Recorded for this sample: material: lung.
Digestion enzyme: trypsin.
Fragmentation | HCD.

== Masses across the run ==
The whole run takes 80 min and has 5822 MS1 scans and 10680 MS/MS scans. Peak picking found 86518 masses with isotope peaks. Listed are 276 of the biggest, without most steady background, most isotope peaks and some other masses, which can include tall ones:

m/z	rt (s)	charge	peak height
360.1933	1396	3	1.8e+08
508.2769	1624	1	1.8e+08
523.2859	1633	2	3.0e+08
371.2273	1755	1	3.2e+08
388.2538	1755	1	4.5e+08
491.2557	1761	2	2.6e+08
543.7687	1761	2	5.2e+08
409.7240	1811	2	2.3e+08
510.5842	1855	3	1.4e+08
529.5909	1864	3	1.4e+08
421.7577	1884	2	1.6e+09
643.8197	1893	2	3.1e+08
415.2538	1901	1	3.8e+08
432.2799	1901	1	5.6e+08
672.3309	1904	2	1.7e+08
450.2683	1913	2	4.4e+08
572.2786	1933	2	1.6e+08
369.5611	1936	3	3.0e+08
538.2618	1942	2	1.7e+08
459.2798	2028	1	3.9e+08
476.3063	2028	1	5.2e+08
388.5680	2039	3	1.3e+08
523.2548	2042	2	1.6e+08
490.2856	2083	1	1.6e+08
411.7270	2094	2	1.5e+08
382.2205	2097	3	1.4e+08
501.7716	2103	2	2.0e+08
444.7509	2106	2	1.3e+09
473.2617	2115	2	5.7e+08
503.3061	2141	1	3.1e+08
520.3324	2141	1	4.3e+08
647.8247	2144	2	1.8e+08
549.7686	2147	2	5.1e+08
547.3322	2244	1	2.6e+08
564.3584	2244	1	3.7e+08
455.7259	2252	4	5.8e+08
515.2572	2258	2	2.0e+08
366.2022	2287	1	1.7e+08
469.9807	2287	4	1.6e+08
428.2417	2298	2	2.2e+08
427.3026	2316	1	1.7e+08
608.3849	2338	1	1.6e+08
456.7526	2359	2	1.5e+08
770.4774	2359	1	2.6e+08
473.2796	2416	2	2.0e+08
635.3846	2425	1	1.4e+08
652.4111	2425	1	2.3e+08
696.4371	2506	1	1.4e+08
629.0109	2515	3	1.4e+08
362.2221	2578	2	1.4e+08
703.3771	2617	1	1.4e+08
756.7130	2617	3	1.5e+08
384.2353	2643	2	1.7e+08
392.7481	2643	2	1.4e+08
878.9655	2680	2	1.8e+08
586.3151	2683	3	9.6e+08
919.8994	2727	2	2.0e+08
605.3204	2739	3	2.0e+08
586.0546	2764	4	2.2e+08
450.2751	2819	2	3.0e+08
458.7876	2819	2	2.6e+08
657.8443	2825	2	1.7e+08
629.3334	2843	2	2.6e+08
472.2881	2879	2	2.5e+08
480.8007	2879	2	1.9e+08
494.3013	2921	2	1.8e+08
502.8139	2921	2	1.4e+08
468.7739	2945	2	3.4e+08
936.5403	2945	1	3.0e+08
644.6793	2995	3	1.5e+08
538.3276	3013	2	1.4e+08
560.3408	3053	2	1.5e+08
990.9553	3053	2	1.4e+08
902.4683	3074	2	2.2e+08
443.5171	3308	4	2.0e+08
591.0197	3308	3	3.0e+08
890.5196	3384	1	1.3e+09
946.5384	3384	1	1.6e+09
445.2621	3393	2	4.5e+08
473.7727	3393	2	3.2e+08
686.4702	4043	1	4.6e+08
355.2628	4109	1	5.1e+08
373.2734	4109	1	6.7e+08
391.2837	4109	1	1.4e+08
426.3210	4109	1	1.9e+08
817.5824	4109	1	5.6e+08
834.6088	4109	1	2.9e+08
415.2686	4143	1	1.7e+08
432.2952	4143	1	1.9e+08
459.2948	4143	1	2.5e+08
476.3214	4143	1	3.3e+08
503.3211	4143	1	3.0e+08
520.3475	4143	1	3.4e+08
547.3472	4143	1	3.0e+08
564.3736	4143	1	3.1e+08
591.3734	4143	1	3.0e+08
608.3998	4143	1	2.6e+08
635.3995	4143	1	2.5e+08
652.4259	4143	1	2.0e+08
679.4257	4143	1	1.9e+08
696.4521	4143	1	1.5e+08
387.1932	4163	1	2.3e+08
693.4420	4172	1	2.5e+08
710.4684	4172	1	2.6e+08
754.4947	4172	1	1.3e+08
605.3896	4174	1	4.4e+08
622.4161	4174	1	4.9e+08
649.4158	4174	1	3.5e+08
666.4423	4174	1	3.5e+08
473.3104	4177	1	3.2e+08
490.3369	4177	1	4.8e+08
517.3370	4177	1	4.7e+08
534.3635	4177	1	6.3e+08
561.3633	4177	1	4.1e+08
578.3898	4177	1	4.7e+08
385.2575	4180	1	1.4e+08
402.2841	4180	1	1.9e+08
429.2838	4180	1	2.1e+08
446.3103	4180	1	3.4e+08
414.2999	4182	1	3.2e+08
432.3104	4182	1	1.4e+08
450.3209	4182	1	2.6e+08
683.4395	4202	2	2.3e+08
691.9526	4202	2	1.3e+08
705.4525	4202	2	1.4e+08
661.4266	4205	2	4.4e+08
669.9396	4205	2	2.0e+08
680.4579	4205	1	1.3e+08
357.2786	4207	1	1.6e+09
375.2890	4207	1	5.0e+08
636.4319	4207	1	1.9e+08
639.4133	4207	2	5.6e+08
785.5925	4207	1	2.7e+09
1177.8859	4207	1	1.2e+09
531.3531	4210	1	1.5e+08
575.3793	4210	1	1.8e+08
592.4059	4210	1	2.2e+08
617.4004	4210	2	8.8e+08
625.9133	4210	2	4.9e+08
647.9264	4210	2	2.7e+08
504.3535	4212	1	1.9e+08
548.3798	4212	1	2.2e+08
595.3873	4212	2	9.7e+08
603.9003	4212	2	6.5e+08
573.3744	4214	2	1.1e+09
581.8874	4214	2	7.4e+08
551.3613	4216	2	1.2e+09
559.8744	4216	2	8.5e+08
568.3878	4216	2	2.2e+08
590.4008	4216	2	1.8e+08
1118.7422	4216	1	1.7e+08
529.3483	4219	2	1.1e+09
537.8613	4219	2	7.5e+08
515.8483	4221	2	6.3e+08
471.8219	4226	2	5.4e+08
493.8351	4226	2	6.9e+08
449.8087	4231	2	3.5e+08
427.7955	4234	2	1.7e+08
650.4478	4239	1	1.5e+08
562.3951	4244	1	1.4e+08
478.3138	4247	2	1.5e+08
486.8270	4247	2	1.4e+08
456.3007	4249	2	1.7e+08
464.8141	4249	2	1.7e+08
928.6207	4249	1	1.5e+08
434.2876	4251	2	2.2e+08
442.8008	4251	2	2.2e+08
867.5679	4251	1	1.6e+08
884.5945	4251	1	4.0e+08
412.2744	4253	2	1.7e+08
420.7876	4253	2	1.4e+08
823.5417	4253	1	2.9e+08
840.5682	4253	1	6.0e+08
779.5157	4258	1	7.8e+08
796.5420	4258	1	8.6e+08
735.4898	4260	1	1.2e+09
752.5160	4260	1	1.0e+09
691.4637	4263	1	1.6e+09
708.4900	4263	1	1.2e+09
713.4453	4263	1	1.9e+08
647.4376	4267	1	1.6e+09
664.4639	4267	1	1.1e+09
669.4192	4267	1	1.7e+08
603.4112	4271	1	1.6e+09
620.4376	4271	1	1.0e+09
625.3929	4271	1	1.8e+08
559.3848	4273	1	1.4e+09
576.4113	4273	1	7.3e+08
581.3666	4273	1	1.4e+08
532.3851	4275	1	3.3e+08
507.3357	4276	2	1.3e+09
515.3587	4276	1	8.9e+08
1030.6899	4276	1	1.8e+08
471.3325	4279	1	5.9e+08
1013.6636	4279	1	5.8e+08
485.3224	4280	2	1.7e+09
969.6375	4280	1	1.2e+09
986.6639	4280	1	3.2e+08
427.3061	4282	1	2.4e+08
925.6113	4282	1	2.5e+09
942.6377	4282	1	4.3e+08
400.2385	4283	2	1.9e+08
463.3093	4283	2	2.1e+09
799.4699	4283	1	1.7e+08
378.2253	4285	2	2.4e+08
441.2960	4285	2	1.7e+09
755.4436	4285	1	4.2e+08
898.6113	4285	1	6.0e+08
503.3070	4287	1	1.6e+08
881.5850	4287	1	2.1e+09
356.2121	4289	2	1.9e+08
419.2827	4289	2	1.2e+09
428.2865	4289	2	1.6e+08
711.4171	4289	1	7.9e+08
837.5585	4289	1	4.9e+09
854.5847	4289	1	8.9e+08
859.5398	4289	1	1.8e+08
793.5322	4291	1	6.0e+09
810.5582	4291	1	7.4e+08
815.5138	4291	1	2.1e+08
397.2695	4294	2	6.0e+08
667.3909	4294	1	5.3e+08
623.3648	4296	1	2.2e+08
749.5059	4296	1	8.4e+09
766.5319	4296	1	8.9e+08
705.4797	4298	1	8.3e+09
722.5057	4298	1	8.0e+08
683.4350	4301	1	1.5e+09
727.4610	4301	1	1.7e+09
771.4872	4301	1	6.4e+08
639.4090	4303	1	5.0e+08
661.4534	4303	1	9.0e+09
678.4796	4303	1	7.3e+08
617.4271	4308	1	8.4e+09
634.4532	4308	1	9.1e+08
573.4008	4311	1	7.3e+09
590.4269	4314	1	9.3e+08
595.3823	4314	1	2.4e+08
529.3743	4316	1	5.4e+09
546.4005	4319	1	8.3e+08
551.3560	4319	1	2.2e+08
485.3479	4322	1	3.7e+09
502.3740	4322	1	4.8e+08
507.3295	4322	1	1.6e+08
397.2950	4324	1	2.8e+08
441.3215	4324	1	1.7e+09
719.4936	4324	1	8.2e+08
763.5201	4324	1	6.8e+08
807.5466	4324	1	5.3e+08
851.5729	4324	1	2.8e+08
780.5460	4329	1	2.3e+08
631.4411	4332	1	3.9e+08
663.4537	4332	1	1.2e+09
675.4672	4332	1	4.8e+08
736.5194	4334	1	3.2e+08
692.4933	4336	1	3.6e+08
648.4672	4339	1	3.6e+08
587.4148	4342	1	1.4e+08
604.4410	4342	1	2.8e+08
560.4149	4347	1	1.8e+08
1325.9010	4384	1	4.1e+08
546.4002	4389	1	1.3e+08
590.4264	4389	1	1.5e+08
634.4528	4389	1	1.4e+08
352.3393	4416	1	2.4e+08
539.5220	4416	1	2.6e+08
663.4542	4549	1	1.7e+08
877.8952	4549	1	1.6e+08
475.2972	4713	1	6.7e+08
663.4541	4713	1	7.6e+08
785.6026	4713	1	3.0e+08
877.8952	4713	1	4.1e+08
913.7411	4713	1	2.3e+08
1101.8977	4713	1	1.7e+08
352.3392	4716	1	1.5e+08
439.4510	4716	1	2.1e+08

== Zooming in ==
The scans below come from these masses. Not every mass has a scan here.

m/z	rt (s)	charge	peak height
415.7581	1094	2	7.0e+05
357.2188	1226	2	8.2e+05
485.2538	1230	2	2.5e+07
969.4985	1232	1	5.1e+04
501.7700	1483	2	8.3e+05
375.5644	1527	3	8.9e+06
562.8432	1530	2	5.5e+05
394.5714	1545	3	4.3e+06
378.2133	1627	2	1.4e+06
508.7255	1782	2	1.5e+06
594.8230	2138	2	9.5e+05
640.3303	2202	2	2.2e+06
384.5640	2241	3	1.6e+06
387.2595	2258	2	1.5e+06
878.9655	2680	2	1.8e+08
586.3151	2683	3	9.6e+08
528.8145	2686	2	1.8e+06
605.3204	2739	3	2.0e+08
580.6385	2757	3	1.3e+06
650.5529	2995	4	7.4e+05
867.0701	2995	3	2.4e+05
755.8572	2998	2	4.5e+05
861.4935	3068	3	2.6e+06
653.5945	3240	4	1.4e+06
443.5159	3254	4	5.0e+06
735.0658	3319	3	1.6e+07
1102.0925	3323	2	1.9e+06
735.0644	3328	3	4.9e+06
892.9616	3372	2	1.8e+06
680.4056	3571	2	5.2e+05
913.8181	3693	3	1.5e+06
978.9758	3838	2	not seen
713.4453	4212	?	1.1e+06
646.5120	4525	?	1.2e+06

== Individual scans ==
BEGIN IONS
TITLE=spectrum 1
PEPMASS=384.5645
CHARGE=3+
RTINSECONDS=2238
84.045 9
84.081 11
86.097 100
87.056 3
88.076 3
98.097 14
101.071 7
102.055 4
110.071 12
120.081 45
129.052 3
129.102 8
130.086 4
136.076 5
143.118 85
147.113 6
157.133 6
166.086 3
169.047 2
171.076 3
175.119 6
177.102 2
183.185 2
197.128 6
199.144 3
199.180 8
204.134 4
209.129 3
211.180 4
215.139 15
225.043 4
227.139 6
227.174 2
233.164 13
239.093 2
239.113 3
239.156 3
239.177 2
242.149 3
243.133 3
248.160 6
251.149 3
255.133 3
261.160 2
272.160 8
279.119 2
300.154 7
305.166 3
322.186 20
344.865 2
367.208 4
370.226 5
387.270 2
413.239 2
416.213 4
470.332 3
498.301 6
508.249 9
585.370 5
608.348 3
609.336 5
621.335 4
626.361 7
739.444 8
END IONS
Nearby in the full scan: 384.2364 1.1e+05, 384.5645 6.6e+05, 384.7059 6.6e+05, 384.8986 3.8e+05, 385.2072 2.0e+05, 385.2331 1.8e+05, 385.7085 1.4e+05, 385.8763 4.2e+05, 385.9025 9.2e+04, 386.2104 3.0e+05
Assignments:
86.097: Imm-L/I
143.118: a1
215.139: internal EI-CO
110.071: Imm-H
84.081: Imm-K-NH3
84.045: Imm-E-H2O
129.102: y1-H2O
739.444: y6
199.180: internal IL-CO
272.160: a2
101.071: Imm-Q
626.361: y5
300.154: b2
498.301: y4
147.113: y1
248.160: y2
609.336: y5-NH3
370.226: y6++
102.055: Imm-E
130.086: y1-NH3
367.208: y3-H2O
242.149: internal LQ
251.149: internal IH
239.113: internal HT
243.133: internal EI
608.348: y5-H2O
413.239: b3
227.174: internal IL
Candidate: [Carbamidomethyl]-LEILQIHTK 70%

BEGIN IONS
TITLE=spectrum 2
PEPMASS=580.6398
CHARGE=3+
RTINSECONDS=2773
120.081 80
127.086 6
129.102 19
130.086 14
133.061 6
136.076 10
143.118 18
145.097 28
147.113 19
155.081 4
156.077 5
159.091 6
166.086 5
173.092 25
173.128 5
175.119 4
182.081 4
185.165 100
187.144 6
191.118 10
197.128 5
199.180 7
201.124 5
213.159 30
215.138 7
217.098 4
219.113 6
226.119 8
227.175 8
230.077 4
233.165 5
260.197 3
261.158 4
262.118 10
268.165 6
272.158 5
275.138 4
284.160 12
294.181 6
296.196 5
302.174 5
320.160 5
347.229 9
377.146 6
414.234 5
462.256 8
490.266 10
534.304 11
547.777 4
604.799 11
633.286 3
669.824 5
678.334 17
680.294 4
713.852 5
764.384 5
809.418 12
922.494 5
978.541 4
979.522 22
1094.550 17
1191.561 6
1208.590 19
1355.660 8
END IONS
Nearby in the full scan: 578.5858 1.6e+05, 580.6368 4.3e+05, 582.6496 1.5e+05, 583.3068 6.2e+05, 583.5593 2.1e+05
Assignments:
185.165: a2
120.081: Imm-F
213.159: b2
145.097: internal TA-CO
173.092: internal TA
979.522: y9
129.102: y1-H2O
1208.590: y11
147.113: y1
1094.550: y10
678.334: y12++
130.086: y1-NH3
809.418: y7
604.799: y11++
191.118: internal AF-CO
262.118: internal FN
490.266: y9++
347.229: y3
1355.660: y12
462.256: y4
215.138: internal IT
187.144: internal IT-CO
1191.561: y11-NH3
377.146: internal FND
219.113: internal AF
669.824: y12-NH3++
197.128: internal IT-H2O
713.852: y13++
320.160: internal TAF
764.384: y14++
201.124: internal SL
173.128: internal SL-CO
922.494: y8
296.196: b3-H2O
547.777: y10++
155.081: internal TA-H2O
230.077: internal ND
260.197: y2
Candidate: VITAFNDGLN[Ammonia-loss]HLDSLK 70%

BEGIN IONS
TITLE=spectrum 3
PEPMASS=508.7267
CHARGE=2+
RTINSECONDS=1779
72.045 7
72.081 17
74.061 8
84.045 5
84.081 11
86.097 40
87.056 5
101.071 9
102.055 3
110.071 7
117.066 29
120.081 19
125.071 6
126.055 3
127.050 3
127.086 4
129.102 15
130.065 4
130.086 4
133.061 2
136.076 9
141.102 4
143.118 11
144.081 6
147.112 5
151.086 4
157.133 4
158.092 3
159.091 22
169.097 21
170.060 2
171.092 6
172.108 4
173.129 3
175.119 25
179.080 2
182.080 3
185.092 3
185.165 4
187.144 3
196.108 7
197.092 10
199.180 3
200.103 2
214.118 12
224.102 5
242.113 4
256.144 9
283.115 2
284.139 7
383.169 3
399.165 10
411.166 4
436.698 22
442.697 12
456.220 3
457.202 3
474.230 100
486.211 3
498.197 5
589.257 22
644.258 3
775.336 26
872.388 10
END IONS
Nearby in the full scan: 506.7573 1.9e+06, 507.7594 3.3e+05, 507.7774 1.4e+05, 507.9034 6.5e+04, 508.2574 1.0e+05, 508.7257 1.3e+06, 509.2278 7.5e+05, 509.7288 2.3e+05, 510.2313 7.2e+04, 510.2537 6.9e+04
Assignments:
474.230: y4
117.066: a1
775.336: y6
175.119: y1
589.257: y5
436.698: y7++
159.091: Imm-W
214.118: a2
872.388: y7
399.165: internal PWD
256.144: internal PW-CO
284.139: internal PW
224.102: b2-H2O
242.113: b2
457.202: y4-NH3
185.092: internal PS
456.220: y4-H2O
158.092: y1-NH3
Candidate: [Carbamidomethyl]-SPWDPSDR 90%

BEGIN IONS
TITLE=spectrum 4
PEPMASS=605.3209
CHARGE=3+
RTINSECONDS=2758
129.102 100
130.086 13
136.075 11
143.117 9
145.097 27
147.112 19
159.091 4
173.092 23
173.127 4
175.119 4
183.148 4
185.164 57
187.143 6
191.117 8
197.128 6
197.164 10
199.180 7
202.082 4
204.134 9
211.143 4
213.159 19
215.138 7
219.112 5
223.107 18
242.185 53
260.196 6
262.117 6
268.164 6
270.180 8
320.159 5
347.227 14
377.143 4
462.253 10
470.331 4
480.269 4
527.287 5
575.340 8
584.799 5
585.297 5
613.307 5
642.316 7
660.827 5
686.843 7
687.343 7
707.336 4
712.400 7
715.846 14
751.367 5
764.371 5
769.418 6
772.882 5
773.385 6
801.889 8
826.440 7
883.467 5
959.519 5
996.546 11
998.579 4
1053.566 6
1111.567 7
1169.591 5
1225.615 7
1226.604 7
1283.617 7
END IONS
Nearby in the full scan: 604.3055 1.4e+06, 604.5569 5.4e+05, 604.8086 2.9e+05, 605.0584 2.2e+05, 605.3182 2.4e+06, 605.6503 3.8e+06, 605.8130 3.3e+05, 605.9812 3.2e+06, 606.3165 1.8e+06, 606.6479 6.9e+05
Assignments:
129.102: a1
242.185: a2
145.097: internal TA-CO
173.092: internal TA
147.112: y1
347.227: y3
130.086: y1-NH3
996.546: y9
462.253: y4
191.117: internal AF-CO
270.180: b2
575.340: y5
826.440: y7
215.138: internal IT
687.343: y12++ isotope
1111.567: y10
686.843: y12++
712.400: y6
1225.615: y11
260.196: y2
197.128: internal IT-H2O
187.143: internal IT-CO
262.117: internal FN
773.385: y14++ isotope
772.882: y14++
320.159: internal TAF
219.112: internal AF
764.371: y14-NH3++
613.307: y11++
377.143: internal FND
Candidate: [Carbamidomethyl]-VITAFNDGLNHLDSLK 70%

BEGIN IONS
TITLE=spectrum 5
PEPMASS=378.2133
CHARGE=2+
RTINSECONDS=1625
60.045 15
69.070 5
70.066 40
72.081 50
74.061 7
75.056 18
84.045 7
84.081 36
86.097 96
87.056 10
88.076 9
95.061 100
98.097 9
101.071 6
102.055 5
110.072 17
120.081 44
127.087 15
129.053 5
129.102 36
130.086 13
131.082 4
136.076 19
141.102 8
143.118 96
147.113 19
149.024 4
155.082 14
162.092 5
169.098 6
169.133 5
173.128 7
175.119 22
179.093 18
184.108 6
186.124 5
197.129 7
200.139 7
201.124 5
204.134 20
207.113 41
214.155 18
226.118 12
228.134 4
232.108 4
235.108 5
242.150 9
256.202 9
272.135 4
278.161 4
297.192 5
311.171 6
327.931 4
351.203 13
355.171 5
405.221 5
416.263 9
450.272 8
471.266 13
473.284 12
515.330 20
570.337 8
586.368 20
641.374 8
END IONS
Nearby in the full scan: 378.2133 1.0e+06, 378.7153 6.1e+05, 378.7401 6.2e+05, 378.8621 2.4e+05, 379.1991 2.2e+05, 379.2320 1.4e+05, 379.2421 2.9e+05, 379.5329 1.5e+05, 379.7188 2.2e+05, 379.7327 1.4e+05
Assignments:
72.081: Imm-V
120.081: Imm-F
70.066: Imm-P
84.081: Imm-K-NH3
129.102: y1-H2O
204.134: y2
147.113: y1
110.072: Imm-H
130.086: y1-NH3
141.102: a2
169.098: b2
186.124: y2-H2O
Candidate: APVFHGK 40%; or GAGPGGALR 10%
Another sequence also explains some of the peaks.

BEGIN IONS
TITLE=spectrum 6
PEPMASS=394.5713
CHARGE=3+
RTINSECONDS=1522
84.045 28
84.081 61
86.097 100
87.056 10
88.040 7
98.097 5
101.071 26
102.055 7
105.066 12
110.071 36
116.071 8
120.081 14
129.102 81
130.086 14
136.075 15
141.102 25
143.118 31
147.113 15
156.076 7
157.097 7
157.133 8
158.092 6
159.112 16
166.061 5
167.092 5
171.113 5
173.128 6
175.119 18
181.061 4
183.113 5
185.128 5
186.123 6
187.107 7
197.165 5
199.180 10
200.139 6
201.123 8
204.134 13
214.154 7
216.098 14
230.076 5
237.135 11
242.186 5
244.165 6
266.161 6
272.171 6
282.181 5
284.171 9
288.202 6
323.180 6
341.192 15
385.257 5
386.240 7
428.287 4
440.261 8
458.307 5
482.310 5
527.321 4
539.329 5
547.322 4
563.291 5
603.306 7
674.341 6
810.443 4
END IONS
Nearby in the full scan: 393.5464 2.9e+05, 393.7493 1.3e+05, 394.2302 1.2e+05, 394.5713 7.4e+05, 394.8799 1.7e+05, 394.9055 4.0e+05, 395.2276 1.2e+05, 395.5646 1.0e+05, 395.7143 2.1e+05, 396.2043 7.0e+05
Assignments:
86.097: Imm-L/I
129.102: y1-H2O
84.081: Imm-K-NH3
110.071: Imm-H
84.045: Imm-Q-NH3
101.071: Imm-Q
341.192: y2
147.113: y1
130.086: y1-NH3
440.261: y3
323.180: y2-H2O
539.329: y4
242.186: b2
428.287: b4
Candidate: KLSVSQVVH[Carbamidomethyl]K 70%

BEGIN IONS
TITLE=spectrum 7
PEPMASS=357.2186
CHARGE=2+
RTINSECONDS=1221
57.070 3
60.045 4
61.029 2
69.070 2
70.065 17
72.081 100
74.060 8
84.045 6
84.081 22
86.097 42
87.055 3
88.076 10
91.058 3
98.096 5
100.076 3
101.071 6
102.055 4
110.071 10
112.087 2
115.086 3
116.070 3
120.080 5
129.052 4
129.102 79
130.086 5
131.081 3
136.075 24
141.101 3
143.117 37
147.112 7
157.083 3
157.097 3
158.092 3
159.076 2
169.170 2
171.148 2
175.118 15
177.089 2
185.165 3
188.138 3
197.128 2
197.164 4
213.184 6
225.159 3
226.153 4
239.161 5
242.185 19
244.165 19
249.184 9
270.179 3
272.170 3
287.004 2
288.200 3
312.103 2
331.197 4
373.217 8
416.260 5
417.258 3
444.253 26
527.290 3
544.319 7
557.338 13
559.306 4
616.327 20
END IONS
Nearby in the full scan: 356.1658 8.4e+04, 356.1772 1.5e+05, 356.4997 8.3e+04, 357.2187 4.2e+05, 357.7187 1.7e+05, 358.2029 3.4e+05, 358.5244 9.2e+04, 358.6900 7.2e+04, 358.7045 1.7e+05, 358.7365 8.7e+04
Assignments:
72.081: Imm-V
143.117: a2
444.253: y4
242.185: a3
70.065: Imm-P
175.118: y1
373.217: y3
74.060: Imm-T
158.092: y1-NH3
272.170: y2
270.179: b3
112.087: Imm-R-NH3
Candidate: VAVATPR 30%

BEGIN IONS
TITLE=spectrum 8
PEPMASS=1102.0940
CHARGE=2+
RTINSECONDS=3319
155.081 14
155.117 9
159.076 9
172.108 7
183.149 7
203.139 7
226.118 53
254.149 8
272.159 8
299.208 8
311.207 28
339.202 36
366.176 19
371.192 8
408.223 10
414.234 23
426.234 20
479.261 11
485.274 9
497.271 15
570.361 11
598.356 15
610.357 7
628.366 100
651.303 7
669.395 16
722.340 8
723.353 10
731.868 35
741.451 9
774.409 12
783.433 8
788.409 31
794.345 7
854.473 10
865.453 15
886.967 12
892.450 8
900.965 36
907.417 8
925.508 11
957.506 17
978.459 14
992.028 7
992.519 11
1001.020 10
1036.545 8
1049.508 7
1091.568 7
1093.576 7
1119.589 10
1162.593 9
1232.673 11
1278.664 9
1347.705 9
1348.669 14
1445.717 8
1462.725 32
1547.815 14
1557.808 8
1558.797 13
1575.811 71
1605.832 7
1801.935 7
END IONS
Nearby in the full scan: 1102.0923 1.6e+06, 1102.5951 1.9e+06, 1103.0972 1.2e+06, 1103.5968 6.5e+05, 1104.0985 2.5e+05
Assignments:
628.366: y7
1575.811: b16
226.118: internal PGA
900.965: b19++
339.202: internal LPGA
731.868: b15++
1462.725: b15
788.409: b16++
414.234: b4
426.234: internal PGALS
366.176: internal HLD
957.506: b20++
669.395: b7
598.356: b6
497.271: internal PGALSA
865.453: b18++
1547.815: a16
155.081: internal PG
1558.797: b16-NH3
886.967: y19-NH3++
992.519: b21-NH3++
925.508: b10
1232.673: b13
570.361: a6
1119.589: b12
1001.020: b21++
723.353: b15-NH3++
854.473: b9
1347.705: b14
485.274: b5
741.451: y8
1278.664: y13
159.076: internal SA
371.192: internal ADAL
1557.808: b16-H2O
892.450: b19-NH3++
783.433: b8
299.208: b3
1036.545: b22++
272.159: y3-H2O
610.357: y7-H2O
203.139: y2
1605.832: y17
1093.576: p-NH3++
Candidate: KVADALANAAGHLDDLPGALSAL 99%

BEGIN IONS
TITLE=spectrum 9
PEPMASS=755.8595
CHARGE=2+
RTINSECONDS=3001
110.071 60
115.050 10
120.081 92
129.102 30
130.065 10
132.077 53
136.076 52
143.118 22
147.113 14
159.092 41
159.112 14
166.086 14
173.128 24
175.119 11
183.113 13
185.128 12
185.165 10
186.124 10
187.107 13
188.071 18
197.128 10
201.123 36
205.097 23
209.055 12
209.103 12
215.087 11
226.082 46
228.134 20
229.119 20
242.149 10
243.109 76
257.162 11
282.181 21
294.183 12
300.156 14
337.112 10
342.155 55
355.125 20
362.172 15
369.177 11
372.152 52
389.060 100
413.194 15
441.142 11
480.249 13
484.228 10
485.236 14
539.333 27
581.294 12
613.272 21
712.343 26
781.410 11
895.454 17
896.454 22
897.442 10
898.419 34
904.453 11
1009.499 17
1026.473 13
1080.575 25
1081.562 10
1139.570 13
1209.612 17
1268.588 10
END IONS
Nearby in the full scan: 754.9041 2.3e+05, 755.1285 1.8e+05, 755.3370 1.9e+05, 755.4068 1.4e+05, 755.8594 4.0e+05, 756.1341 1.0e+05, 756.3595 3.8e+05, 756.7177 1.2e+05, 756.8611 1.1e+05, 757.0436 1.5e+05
Assignments:
243.109: b2
110.071: Imm-H
342.155: y2
372.152: b3
226.082: b2-NH3
159.092: Imm-W
898.419: y7
712.343: y6
205.097: y1
613.272: y5
355.125: b3-NH3
413.194: y3
485.236: b4
300.156: internal VEA
1026.473: y8
1139.570: y9
484.228: y4
Candidate: NQELQWVEAAHW 99%

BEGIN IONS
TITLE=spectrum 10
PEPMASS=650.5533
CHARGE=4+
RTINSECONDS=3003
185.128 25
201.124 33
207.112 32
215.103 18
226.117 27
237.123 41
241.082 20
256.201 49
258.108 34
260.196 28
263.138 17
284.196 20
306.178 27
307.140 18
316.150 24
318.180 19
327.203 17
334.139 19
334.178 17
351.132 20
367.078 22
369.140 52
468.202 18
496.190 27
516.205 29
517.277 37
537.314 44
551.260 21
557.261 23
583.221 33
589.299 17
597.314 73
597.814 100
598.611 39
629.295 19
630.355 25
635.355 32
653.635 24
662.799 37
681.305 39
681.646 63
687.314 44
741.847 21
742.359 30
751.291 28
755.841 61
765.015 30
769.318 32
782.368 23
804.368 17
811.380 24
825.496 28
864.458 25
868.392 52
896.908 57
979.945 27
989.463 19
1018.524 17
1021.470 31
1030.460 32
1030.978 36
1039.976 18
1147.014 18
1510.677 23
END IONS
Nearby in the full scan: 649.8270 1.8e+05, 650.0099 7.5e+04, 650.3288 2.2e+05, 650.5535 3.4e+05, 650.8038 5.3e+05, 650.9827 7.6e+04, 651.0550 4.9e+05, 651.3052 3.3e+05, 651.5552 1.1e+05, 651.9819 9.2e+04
Assignments:
755.841: b12++
896.908: b15++
868.392: b14++
237.123: y2
662.799: b11++
258.108: internal DAA
583.221: b5
1030.460: b18-H2O++
769.318: b6
751.291: b6-H2O
979.945: b17-H2O++
496.190: b4
316.150: internal TVD
1510.677: b12
468.202: a4
804.368: b13++
Candidate: DGWHSWPIAHHWPQGPSTVDAAF 90%

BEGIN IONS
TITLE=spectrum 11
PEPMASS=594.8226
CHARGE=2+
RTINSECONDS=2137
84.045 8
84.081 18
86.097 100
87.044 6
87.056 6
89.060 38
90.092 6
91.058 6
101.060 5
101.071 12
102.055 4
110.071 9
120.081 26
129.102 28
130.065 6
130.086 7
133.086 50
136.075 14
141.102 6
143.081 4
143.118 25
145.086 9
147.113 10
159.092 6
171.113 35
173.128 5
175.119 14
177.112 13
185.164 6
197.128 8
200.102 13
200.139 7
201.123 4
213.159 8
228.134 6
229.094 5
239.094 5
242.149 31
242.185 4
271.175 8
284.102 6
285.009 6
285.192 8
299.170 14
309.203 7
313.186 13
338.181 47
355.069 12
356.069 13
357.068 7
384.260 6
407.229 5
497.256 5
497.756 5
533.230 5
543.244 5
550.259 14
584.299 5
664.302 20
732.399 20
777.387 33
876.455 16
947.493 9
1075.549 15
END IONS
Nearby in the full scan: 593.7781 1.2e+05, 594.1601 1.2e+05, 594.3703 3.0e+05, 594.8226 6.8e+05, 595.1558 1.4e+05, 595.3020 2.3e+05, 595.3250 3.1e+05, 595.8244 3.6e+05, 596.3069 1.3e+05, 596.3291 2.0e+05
Assignments:
86.097: Imm-L/I
338.181: y2
171.113: b2
777.387: y6
242.149: b3
143.118: a2
664.302: y5
876.455: y7
1075.549: y10
175.119: y1
136.075: Imm-Y
299.170: internal GAAV
550.259: y4
200.102: internal GAA
313.186: b4
947.493: y8
213.159: internal VL
285.192: a4
200.139: internal LN-CO
185.164: internal VL-CO
87.056: Imm-N
228.134: internal LN
533.230: y4-NH3
143.081: internal AA
Candidate: IGAAVLNPDYR 99%

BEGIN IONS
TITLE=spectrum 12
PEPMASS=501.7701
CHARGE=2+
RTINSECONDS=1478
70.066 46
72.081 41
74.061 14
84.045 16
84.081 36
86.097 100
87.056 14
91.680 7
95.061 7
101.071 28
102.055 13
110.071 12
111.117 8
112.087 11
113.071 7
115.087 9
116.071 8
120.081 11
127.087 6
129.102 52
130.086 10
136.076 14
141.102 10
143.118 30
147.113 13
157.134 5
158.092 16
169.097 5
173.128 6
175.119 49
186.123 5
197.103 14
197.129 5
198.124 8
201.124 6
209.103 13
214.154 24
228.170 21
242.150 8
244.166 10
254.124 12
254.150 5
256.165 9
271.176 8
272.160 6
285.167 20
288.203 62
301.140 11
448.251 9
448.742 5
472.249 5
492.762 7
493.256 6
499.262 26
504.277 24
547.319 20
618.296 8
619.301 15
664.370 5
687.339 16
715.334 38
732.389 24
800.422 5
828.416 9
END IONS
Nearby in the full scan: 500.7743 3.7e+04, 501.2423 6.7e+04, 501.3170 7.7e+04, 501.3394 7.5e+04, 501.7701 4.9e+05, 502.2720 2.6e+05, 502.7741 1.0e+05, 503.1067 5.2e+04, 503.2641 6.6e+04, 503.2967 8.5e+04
Assignments:
86.097: Imm-L/I
288.203: y2
175.119: y1
715.334: b6
499.262: b4
732.389: y6
504.277: y4
84.045: Imm-E-H2O
687.339: a6
158.092: y1-NH3
619.301: y5
87.056: a1
102.055: Imm-E
254.124: b2-NH3
112.087: Imm-R-NH3
828.416: b7
271.176: y2-NH3
492.762: p-H2O++
493.256: p-NH3++
800.422: a7
472.249: internal RLDS
Candidate: [Carbamidomethyl]-GRLDSELR 65%

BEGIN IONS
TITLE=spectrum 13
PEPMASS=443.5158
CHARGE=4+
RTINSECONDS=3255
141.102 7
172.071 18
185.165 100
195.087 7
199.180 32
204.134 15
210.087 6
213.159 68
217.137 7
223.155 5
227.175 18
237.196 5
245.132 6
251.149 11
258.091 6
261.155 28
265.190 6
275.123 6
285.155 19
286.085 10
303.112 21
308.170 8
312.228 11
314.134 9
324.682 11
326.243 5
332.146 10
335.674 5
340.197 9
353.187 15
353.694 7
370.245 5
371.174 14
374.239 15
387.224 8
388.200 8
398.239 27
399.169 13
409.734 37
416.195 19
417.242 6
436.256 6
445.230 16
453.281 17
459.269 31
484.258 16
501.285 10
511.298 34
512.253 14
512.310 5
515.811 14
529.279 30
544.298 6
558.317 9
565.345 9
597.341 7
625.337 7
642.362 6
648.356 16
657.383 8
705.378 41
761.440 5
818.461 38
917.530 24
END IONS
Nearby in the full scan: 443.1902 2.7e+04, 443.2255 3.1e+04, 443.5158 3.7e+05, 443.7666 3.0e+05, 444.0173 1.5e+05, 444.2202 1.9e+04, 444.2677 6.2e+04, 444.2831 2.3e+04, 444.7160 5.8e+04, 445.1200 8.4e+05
Assignments: none made
Candidate: no peptide assigned

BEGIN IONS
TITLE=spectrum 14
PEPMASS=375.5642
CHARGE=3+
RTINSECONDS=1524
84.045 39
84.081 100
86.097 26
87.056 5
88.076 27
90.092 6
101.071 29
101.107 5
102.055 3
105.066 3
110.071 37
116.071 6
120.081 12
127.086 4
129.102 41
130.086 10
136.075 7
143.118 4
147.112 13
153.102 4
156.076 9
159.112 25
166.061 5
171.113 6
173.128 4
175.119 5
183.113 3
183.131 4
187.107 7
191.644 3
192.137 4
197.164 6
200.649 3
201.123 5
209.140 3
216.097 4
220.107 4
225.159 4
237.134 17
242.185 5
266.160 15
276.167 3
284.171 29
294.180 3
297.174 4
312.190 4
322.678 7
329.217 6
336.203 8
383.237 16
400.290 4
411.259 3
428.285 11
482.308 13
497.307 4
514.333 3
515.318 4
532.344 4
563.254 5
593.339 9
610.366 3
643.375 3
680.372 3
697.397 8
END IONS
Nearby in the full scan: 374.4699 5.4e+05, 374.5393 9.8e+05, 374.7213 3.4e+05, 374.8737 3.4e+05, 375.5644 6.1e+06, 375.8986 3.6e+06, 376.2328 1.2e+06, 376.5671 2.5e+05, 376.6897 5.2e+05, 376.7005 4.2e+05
Assignments:
84.081: Imm-K-NH3
129.102: y1-H2O
84.045: Imm-Q-NH3
110.071: Imm-H
284.171: y2
101.071: Imm-Q
86.097: Imm-L/I
383.237: y3
266.160: y2-H2O
147.112: y1
482.308: y4
428.285: b4
130.086: y1-NH3
593.339: y5-NH3
697.397: y6
336.203: internal VVH
329.217: b3
242.185: b2
101.107: a1
297.174: y5-NH3++
400.290: a4
497.307: b5-H2O
515.318: b5
312.190: b3-NH3
225.159: b2-NH3
643.375: b6
411.259: b4-NH3
680.372: y6-NH3
610.366: y5
Candidate: KLSVSQVVHK 99%

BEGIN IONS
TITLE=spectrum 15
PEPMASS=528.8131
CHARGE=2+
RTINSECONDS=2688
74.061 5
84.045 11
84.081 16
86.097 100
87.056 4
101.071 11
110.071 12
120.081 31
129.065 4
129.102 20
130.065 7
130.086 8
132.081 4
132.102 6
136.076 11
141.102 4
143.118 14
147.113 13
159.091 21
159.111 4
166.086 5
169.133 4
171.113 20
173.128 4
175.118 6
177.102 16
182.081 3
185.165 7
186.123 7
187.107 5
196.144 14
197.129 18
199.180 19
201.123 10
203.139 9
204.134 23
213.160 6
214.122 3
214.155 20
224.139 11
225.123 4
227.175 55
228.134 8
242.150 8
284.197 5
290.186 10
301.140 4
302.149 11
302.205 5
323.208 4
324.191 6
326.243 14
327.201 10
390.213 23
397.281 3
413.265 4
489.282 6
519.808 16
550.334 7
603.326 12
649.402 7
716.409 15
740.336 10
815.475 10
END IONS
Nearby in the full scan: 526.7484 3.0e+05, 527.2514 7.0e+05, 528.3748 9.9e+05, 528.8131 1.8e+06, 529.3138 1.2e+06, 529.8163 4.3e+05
Assignments:
86.097: Imm-L/I
390.213: y3
204.134: y2
159.091: Imm-W
129.102: y1-H2O
214.155: a2
519.808: p-H2O++
84.081: Imm-K-NH3
716.409: y6
326.243: internal LVL
147.113: y1
603.326: y5
101.071: a1
224.139: b2-H2O
84.045: Imm-Q-NH3
815.475: y7
327.201: internal VLN
130.086: y1-NH3
228.134: internal LN
242.150: b2
649.402: b6-H2O
186.123: y2-H2O
550.334: b5-H2O
185.165: internal LV-CO
489.282: y4
324.191: b3-NH3
213.160: internal LV
187.107: y2-NH3
323.208: b3-H2O
87.056: Imm-N
225.123: b2-NH3
Candidate: QLVLNVWGK 99%

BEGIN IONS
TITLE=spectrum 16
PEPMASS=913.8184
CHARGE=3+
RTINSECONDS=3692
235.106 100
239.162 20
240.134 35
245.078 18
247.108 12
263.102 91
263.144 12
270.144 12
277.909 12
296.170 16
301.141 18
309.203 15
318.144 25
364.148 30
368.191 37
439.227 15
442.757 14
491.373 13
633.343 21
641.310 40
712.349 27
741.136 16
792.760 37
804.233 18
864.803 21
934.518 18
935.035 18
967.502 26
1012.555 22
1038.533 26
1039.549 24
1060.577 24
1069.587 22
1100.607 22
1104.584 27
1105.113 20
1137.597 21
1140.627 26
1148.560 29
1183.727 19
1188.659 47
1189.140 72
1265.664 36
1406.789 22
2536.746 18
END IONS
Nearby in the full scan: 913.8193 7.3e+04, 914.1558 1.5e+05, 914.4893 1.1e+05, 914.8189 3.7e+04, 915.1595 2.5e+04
Assignments:
235.106: a2
263.102: b2
1188.659: y23++
641.310: y4
792.760: y23+++
368.191: internal PAAQ
1265.664: y12
240.134: internal PAA
364.148: b3
712.349: y5
1104.584: y21++
1038.533: y9
967.502: y8
1060.577: y20-NH3++
1137.597: y10
633.343: y12++
439.227: internal PAAQA
270.144: internal TPA
Candidate: DFTPAAQAAFQKVVAGVAAALAH[Carbamidomethyl]KYH 20%; or DFTPAAQAAFQKVVAGVAAALAHKYH[Carbamidomethyl] 15%
Same sequence; the site is what is uncertain.

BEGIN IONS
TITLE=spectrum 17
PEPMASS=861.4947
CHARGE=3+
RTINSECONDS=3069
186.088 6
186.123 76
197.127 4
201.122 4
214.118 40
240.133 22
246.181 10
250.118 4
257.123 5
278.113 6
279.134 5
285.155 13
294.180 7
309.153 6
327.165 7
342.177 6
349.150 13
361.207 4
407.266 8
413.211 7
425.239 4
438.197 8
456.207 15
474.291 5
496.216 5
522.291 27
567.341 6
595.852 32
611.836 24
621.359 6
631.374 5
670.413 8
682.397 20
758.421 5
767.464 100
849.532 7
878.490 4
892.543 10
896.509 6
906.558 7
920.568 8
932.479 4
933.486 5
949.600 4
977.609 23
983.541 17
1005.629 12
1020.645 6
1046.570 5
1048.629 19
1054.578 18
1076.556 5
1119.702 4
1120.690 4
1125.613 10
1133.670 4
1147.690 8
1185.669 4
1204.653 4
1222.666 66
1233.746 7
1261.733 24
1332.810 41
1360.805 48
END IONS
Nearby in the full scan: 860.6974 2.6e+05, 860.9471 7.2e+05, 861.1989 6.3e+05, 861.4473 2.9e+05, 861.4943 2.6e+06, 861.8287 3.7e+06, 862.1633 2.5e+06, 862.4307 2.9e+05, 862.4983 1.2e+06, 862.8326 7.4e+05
Assignments:
767.464: y7
186.123: a2
1222.666: y12
1360.805: b14
1332.810: a14
214.118: b2
595.852: b12++
522.291: internal PPVLD
1261.733: b13
611.836: y12++
240.133: internal PAA
682.397: b7
1054.578: y10
983.541: y9
456.207: internal PAASE
285.155: b3
1005.629: b10
892.543: b9
1125.613: y11
246.181: y2
670.413: y6
407.266: internal PPVL
1233.746: a13
413.211: b5
327.165: internal PAAS
294.180: internal PPV
621.359: internal PPVLDV
342.177: b4
896.509: y8
567.341: b11++
186.088: internal QG
257.123: internal QGA
631.374: b13++
474.291: y4
1046.570: b22-NH3++
361.207: y3
425.239: internal PVLD
1204.653: y12-H2O
1133.670: b11
197.127: internal VP
878.490: y8-H2O
Candidate: [Carbamidomethyl]-GVAGALRPLLQGAVPAASEPPVLDVK 70%

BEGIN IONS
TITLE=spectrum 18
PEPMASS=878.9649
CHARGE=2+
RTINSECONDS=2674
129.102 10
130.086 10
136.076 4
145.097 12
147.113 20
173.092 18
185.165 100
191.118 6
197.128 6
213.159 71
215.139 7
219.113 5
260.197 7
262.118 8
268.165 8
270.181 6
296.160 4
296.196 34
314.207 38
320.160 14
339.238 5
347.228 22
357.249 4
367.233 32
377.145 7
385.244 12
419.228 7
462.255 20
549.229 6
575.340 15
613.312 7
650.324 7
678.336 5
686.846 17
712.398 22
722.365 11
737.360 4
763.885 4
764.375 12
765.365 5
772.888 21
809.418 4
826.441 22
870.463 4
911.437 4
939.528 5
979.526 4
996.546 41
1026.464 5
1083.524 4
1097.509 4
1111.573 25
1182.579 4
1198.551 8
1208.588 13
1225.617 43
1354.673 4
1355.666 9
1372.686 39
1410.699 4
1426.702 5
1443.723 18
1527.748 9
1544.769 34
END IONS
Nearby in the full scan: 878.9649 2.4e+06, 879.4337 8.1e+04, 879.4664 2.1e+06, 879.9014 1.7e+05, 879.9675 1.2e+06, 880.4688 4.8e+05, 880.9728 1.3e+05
Assignments:
185.165: a2
213.159: b2
1225.617: y11
996.546: y9
1372.686: y12
314.207: b3
296.196: b3-H2O
1544.769: y14
367.233: b4-H2O
1111.573: y10
826.441: y7
347.228: y3
712.398: y6
772.888: y14++
462.255: y4
147.113: y1
1443.723: y13
173.092: internal TA
686.846: y12++
575.340: y5
320.160: internal TAF
1208.588: y11-NH3
145.097: internal TA-CO
385.244: b4
764.375: y14-NH3++
722.365: y13++
130.086: y1-NH3
129.102: y1-H2O
1527.748: y14-NH3
1355.666: y12-NH3
262.118: internal FN
215.139: internal IT
613.312: y11++
260.197: y2
377.145: internal FND
197.128: internal IT-H2O
191.118: internal AF-CO
219.113: internal AF
939.528: y8
678.336: y12-NH3++
1426.702: y13-NH3
979.526: y9-NH3
1182.579: b11
763.885: y14-H2O++
1354.673: y12-H2O
1410.699: b13
809.418: y7-NH3
357.249: a4
Candidate: VITAFNDGLNHLDSLK 99%

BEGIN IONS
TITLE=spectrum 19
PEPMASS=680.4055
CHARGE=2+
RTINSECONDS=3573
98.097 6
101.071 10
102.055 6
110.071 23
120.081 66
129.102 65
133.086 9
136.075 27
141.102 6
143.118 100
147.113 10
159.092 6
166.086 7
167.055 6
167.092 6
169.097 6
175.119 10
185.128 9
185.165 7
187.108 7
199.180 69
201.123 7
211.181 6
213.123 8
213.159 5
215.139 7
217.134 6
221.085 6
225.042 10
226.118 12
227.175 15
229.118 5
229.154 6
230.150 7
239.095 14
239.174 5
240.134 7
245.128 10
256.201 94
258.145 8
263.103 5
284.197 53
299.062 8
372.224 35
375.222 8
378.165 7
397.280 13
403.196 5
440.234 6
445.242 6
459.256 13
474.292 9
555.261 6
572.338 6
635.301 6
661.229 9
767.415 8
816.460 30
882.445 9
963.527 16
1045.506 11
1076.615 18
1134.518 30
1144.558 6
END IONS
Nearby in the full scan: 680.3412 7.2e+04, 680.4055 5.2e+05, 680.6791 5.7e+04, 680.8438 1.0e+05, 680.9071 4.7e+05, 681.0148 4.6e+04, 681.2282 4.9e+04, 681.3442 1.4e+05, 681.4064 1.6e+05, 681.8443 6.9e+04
Assignments:
143.118: a1
256.201: a2
199.180: internal LL-CO
120.081: Imm-F
129.102: y1-H2O
284.197: b2
372.224: y3
816.460: y7
1076.615: y9
963.527: y8
227.175: internal LL
459.256: y4
397.280: b3
226.118: internal PQ
101.071: Imm-Q
245.128: internal FP
147.113: y1
258.145: y2-NH3
201.123: internal LS
445.242: internal PFLS
217.134: internal FP-CO
572.338: y5
Candidate: [Carbamidomethyl]-LLLFPFLSPQK 65%

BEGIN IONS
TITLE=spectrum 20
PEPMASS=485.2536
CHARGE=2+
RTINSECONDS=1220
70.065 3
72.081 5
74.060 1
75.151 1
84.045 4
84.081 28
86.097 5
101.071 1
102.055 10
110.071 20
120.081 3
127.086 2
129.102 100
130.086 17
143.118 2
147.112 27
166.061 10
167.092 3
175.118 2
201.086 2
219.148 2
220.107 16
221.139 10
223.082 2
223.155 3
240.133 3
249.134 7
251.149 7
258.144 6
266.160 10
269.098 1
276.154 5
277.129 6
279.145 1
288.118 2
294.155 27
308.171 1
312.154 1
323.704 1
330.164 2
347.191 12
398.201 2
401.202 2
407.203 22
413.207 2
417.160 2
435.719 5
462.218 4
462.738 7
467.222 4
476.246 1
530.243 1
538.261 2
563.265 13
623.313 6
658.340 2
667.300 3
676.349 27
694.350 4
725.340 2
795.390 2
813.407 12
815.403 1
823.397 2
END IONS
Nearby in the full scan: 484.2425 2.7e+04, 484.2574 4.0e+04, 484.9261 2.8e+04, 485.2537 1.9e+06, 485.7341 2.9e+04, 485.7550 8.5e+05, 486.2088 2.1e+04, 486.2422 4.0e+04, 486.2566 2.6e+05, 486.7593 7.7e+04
Assignments:
129.102: a1
84.081: Imm-K-NH3
147.112: y1
676.349: y6
294.155: b2
407.203: y7++
110.071: Imm-H
130.086: y1-NH3
563.265: y5
813.407: y7
347.191: y3
102.055: Imm-E
266.160: a2
251.149: internal HL
623.313: b5
258.144: y2-H2O
276.154: y2
86.097: Imm-L/I
72.081: Imm-V
694.350: b6
84.045: Imm-E-H2O
462.218: y4
467.222: internal HLTD
223.155: internal HL-CO
401.202: internal LTDA
823.397: b7
417.160: internal TDAE
330.164: y3-NH3
288.118: internal TDA
658.340: y6-H2O
398.201: y7-H2O++
795.390: y7-H2O
201.086: internal AE
74.060: Imm-T
476.246: p-H2O++
Candidate: [Carbamidomethyl]-VHLTDAEK 85%

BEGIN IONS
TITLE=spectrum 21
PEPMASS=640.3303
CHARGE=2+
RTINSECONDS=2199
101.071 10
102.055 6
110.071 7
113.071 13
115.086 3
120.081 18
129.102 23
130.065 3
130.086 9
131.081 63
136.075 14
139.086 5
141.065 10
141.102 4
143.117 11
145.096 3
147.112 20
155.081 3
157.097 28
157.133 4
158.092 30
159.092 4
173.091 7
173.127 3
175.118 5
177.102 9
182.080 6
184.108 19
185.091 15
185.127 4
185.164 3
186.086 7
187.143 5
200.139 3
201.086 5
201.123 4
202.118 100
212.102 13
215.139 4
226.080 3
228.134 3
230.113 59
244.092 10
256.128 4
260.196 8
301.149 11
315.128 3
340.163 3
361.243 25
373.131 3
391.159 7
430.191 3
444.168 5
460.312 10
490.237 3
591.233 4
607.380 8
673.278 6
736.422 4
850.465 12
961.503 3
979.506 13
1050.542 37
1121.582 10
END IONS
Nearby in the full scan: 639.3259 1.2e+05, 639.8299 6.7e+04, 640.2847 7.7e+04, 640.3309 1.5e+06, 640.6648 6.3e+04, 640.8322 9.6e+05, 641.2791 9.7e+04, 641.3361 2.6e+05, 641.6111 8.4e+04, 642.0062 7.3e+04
Assignments:
202.118: a2
131.081: a1
230.113: b2
1050.542: y9
361.243: y3
129.102: y1-H2O
147.112: y1
120.081: Imm-F
979.506: y8
212.102: b2-H2O
850.465: y7
301.149: b3
1121.582: y10
460.312: y4
244.092: internal EN
130.086: y1-NH3
607.380: y5
260.196: y2
173.091: internal AE-CO
391.159: internal NEF
102.055: Imm-E
673.278: b6
201.086: internal AE
444.168: internal AENE
187.143: internal TL-CO
736.422: y6
201.123: internal VT
215.139: internal TL
315.128: internal AEN
373.131: internal ENE
173.127: internal VT-CO
961.503: y8-H2O
226.080: internal EN-H2O
430.191: b4
Candidate: [Carbamidomethyl]-TAAENEFVTLK 85%

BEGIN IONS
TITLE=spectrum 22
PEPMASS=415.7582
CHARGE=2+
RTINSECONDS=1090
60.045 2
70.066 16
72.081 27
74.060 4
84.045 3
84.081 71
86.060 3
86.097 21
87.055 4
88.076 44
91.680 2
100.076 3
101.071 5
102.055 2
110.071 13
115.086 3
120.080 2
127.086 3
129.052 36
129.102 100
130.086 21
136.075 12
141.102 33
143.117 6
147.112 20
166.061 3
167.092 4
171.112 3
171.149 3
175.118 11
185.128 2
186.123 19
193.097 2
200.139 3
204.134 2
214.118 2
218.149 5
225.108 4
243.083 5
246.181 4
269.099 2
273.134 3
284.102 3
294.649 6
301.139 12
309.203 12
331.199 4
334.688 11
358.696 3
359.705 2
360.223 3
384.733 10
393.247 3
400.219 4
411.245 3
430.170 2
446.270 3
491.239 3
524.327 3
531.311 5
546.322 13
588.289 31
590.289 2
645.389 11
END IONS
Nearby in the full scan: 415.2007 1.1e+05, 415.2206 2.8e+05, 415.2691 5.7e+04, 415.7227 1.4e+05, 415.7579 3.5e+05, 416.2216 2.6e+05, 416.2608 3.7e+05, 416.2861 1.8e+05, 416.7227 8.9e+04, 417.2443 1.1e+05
Assignments:
129.102: y1-H2O
84.081: Imm-K-NH3
72.081: Imm-V
130.086: y1-NH3
147.112: y1
186.123: b1
546.322: y5
645.389: y6
87.055: Imm-N
246.181: y2
360.223: y3
60.045: Imm-S
Candidate: [Carbamidomethyl]-KVSVNVK 85%

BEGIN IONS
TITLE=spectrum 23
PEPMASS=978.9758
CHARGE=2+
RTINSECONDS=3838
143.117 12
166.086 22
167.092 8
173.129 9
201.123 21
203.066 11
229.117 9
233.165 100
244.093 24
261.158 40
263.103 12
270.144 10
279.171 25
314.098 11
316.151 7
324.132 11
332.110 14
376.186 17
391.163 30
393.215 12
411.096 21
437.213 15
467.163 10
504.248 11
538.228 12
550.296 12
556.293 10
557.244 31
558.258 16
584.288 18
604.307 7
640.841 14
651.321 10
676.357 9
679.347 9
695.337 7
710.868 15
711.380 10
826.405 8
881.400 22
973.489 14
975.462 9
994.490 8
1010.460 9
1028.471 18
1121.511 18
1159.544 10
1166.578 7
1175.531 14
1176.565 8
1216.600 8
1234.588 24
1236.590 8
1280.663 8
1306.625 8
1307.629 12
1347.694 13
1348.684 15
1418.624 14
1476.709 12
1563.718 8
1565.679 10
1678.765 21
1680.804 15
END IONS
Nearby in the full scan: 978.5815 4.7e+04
Assignments:
233.165: a2
261.158: b2
391.163: internal FDQ
279.171: y2
1234.588: b10
166.086: y1
1678.765: b14
1121.511: b9
376.186: b3
437.213: internal GEHL
332.110: internal ESD
973.489: y8
1347.694: b11
1476.709: b12
538.228: internal FDQF
1307.629: y11 isotope
504.248: b4
314.098: internal ESD-H2O
1159.544: y10
651.321: b5
1563.718: b13
1306.625: y11
1216.600: b10-H2O
316.151: internal SDL
Candidate: LFDQFFGEHLLESDLF 99%

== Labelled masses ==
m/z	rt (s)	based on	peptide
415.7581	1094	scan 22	[Carbamidomethyl]-KVSVNVK
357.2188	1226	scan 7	VAVATPR (only a guess)
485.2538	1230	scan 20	[Carbamidomethyl]-VHLTDAEK
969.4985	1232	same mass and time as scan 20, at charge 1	[Carbamidomethyl]-VHLTDAEK
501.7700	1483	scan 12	[Carbamidomethyl]-GRLDSELR (uncertain)
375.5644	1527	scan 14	KLSVSQVVHK
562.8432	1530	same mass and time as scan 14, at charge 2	KLSVSQVVHK
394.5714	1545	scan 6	KLSVSQVVH[Carbamidomethyl]K (uncertain)
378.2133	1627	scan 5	APVFHGK (only a guess)
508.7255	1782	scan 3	[Carbamidomethyl]-SPWDPSDR
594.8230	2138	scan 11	IGAAVLNPDYR
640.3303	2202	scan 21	[Carbamidomethyl]-TAAENEFVTLK
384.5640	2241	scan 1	[Carbamidomethyl]-LEILQIHTK (uncertain)
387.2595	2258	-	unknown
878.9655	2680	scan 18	VITAFNDGLNHLDSLK
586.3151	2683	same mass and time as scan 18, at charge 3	VITAFNDGLNHLDSLK
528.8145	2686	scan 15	QLVLNVWGK
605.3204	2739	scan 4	[Carbamidomethyl]-VITAFNDGLNHLDSLK (uncertain)
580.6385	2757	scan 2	VITAFNDGLN[Ammonia-loss]HLDSLK (uncertain)
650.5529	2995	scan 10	DGWHSWPIAHHWPQGPSTVDAAF
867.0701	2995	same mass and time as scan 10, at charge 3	DGWHSWPIAHHWPQGPSTVDAAF
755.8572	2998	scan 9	NQELQWVEAAHW
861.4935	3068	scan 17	[Carbamidomethyl]-GVAGALRPLLQGAVPAASEPPVLDVK (uncertain)
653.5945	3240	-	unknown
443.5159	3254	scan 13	unknown
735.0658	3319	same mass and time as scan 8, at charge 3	KVADALANAAGHLDDLPGALSAL
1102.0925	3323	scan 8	KVADALANAAGHLDDLPGALSAL
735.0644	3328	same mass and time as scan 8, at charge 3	KVADALANAAGHLDDLPGALSAL
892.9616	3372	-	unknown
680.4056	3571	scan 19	[Carbamidomethyl]-LLLFPFLSPQK (uncertain)
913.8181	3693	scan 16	DFTPAAQAAFQKVVAGVAAALAH[Carbamidomethyl]KYH (only a guess)
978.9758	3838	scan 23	LFDQFFGEHLLESDLF
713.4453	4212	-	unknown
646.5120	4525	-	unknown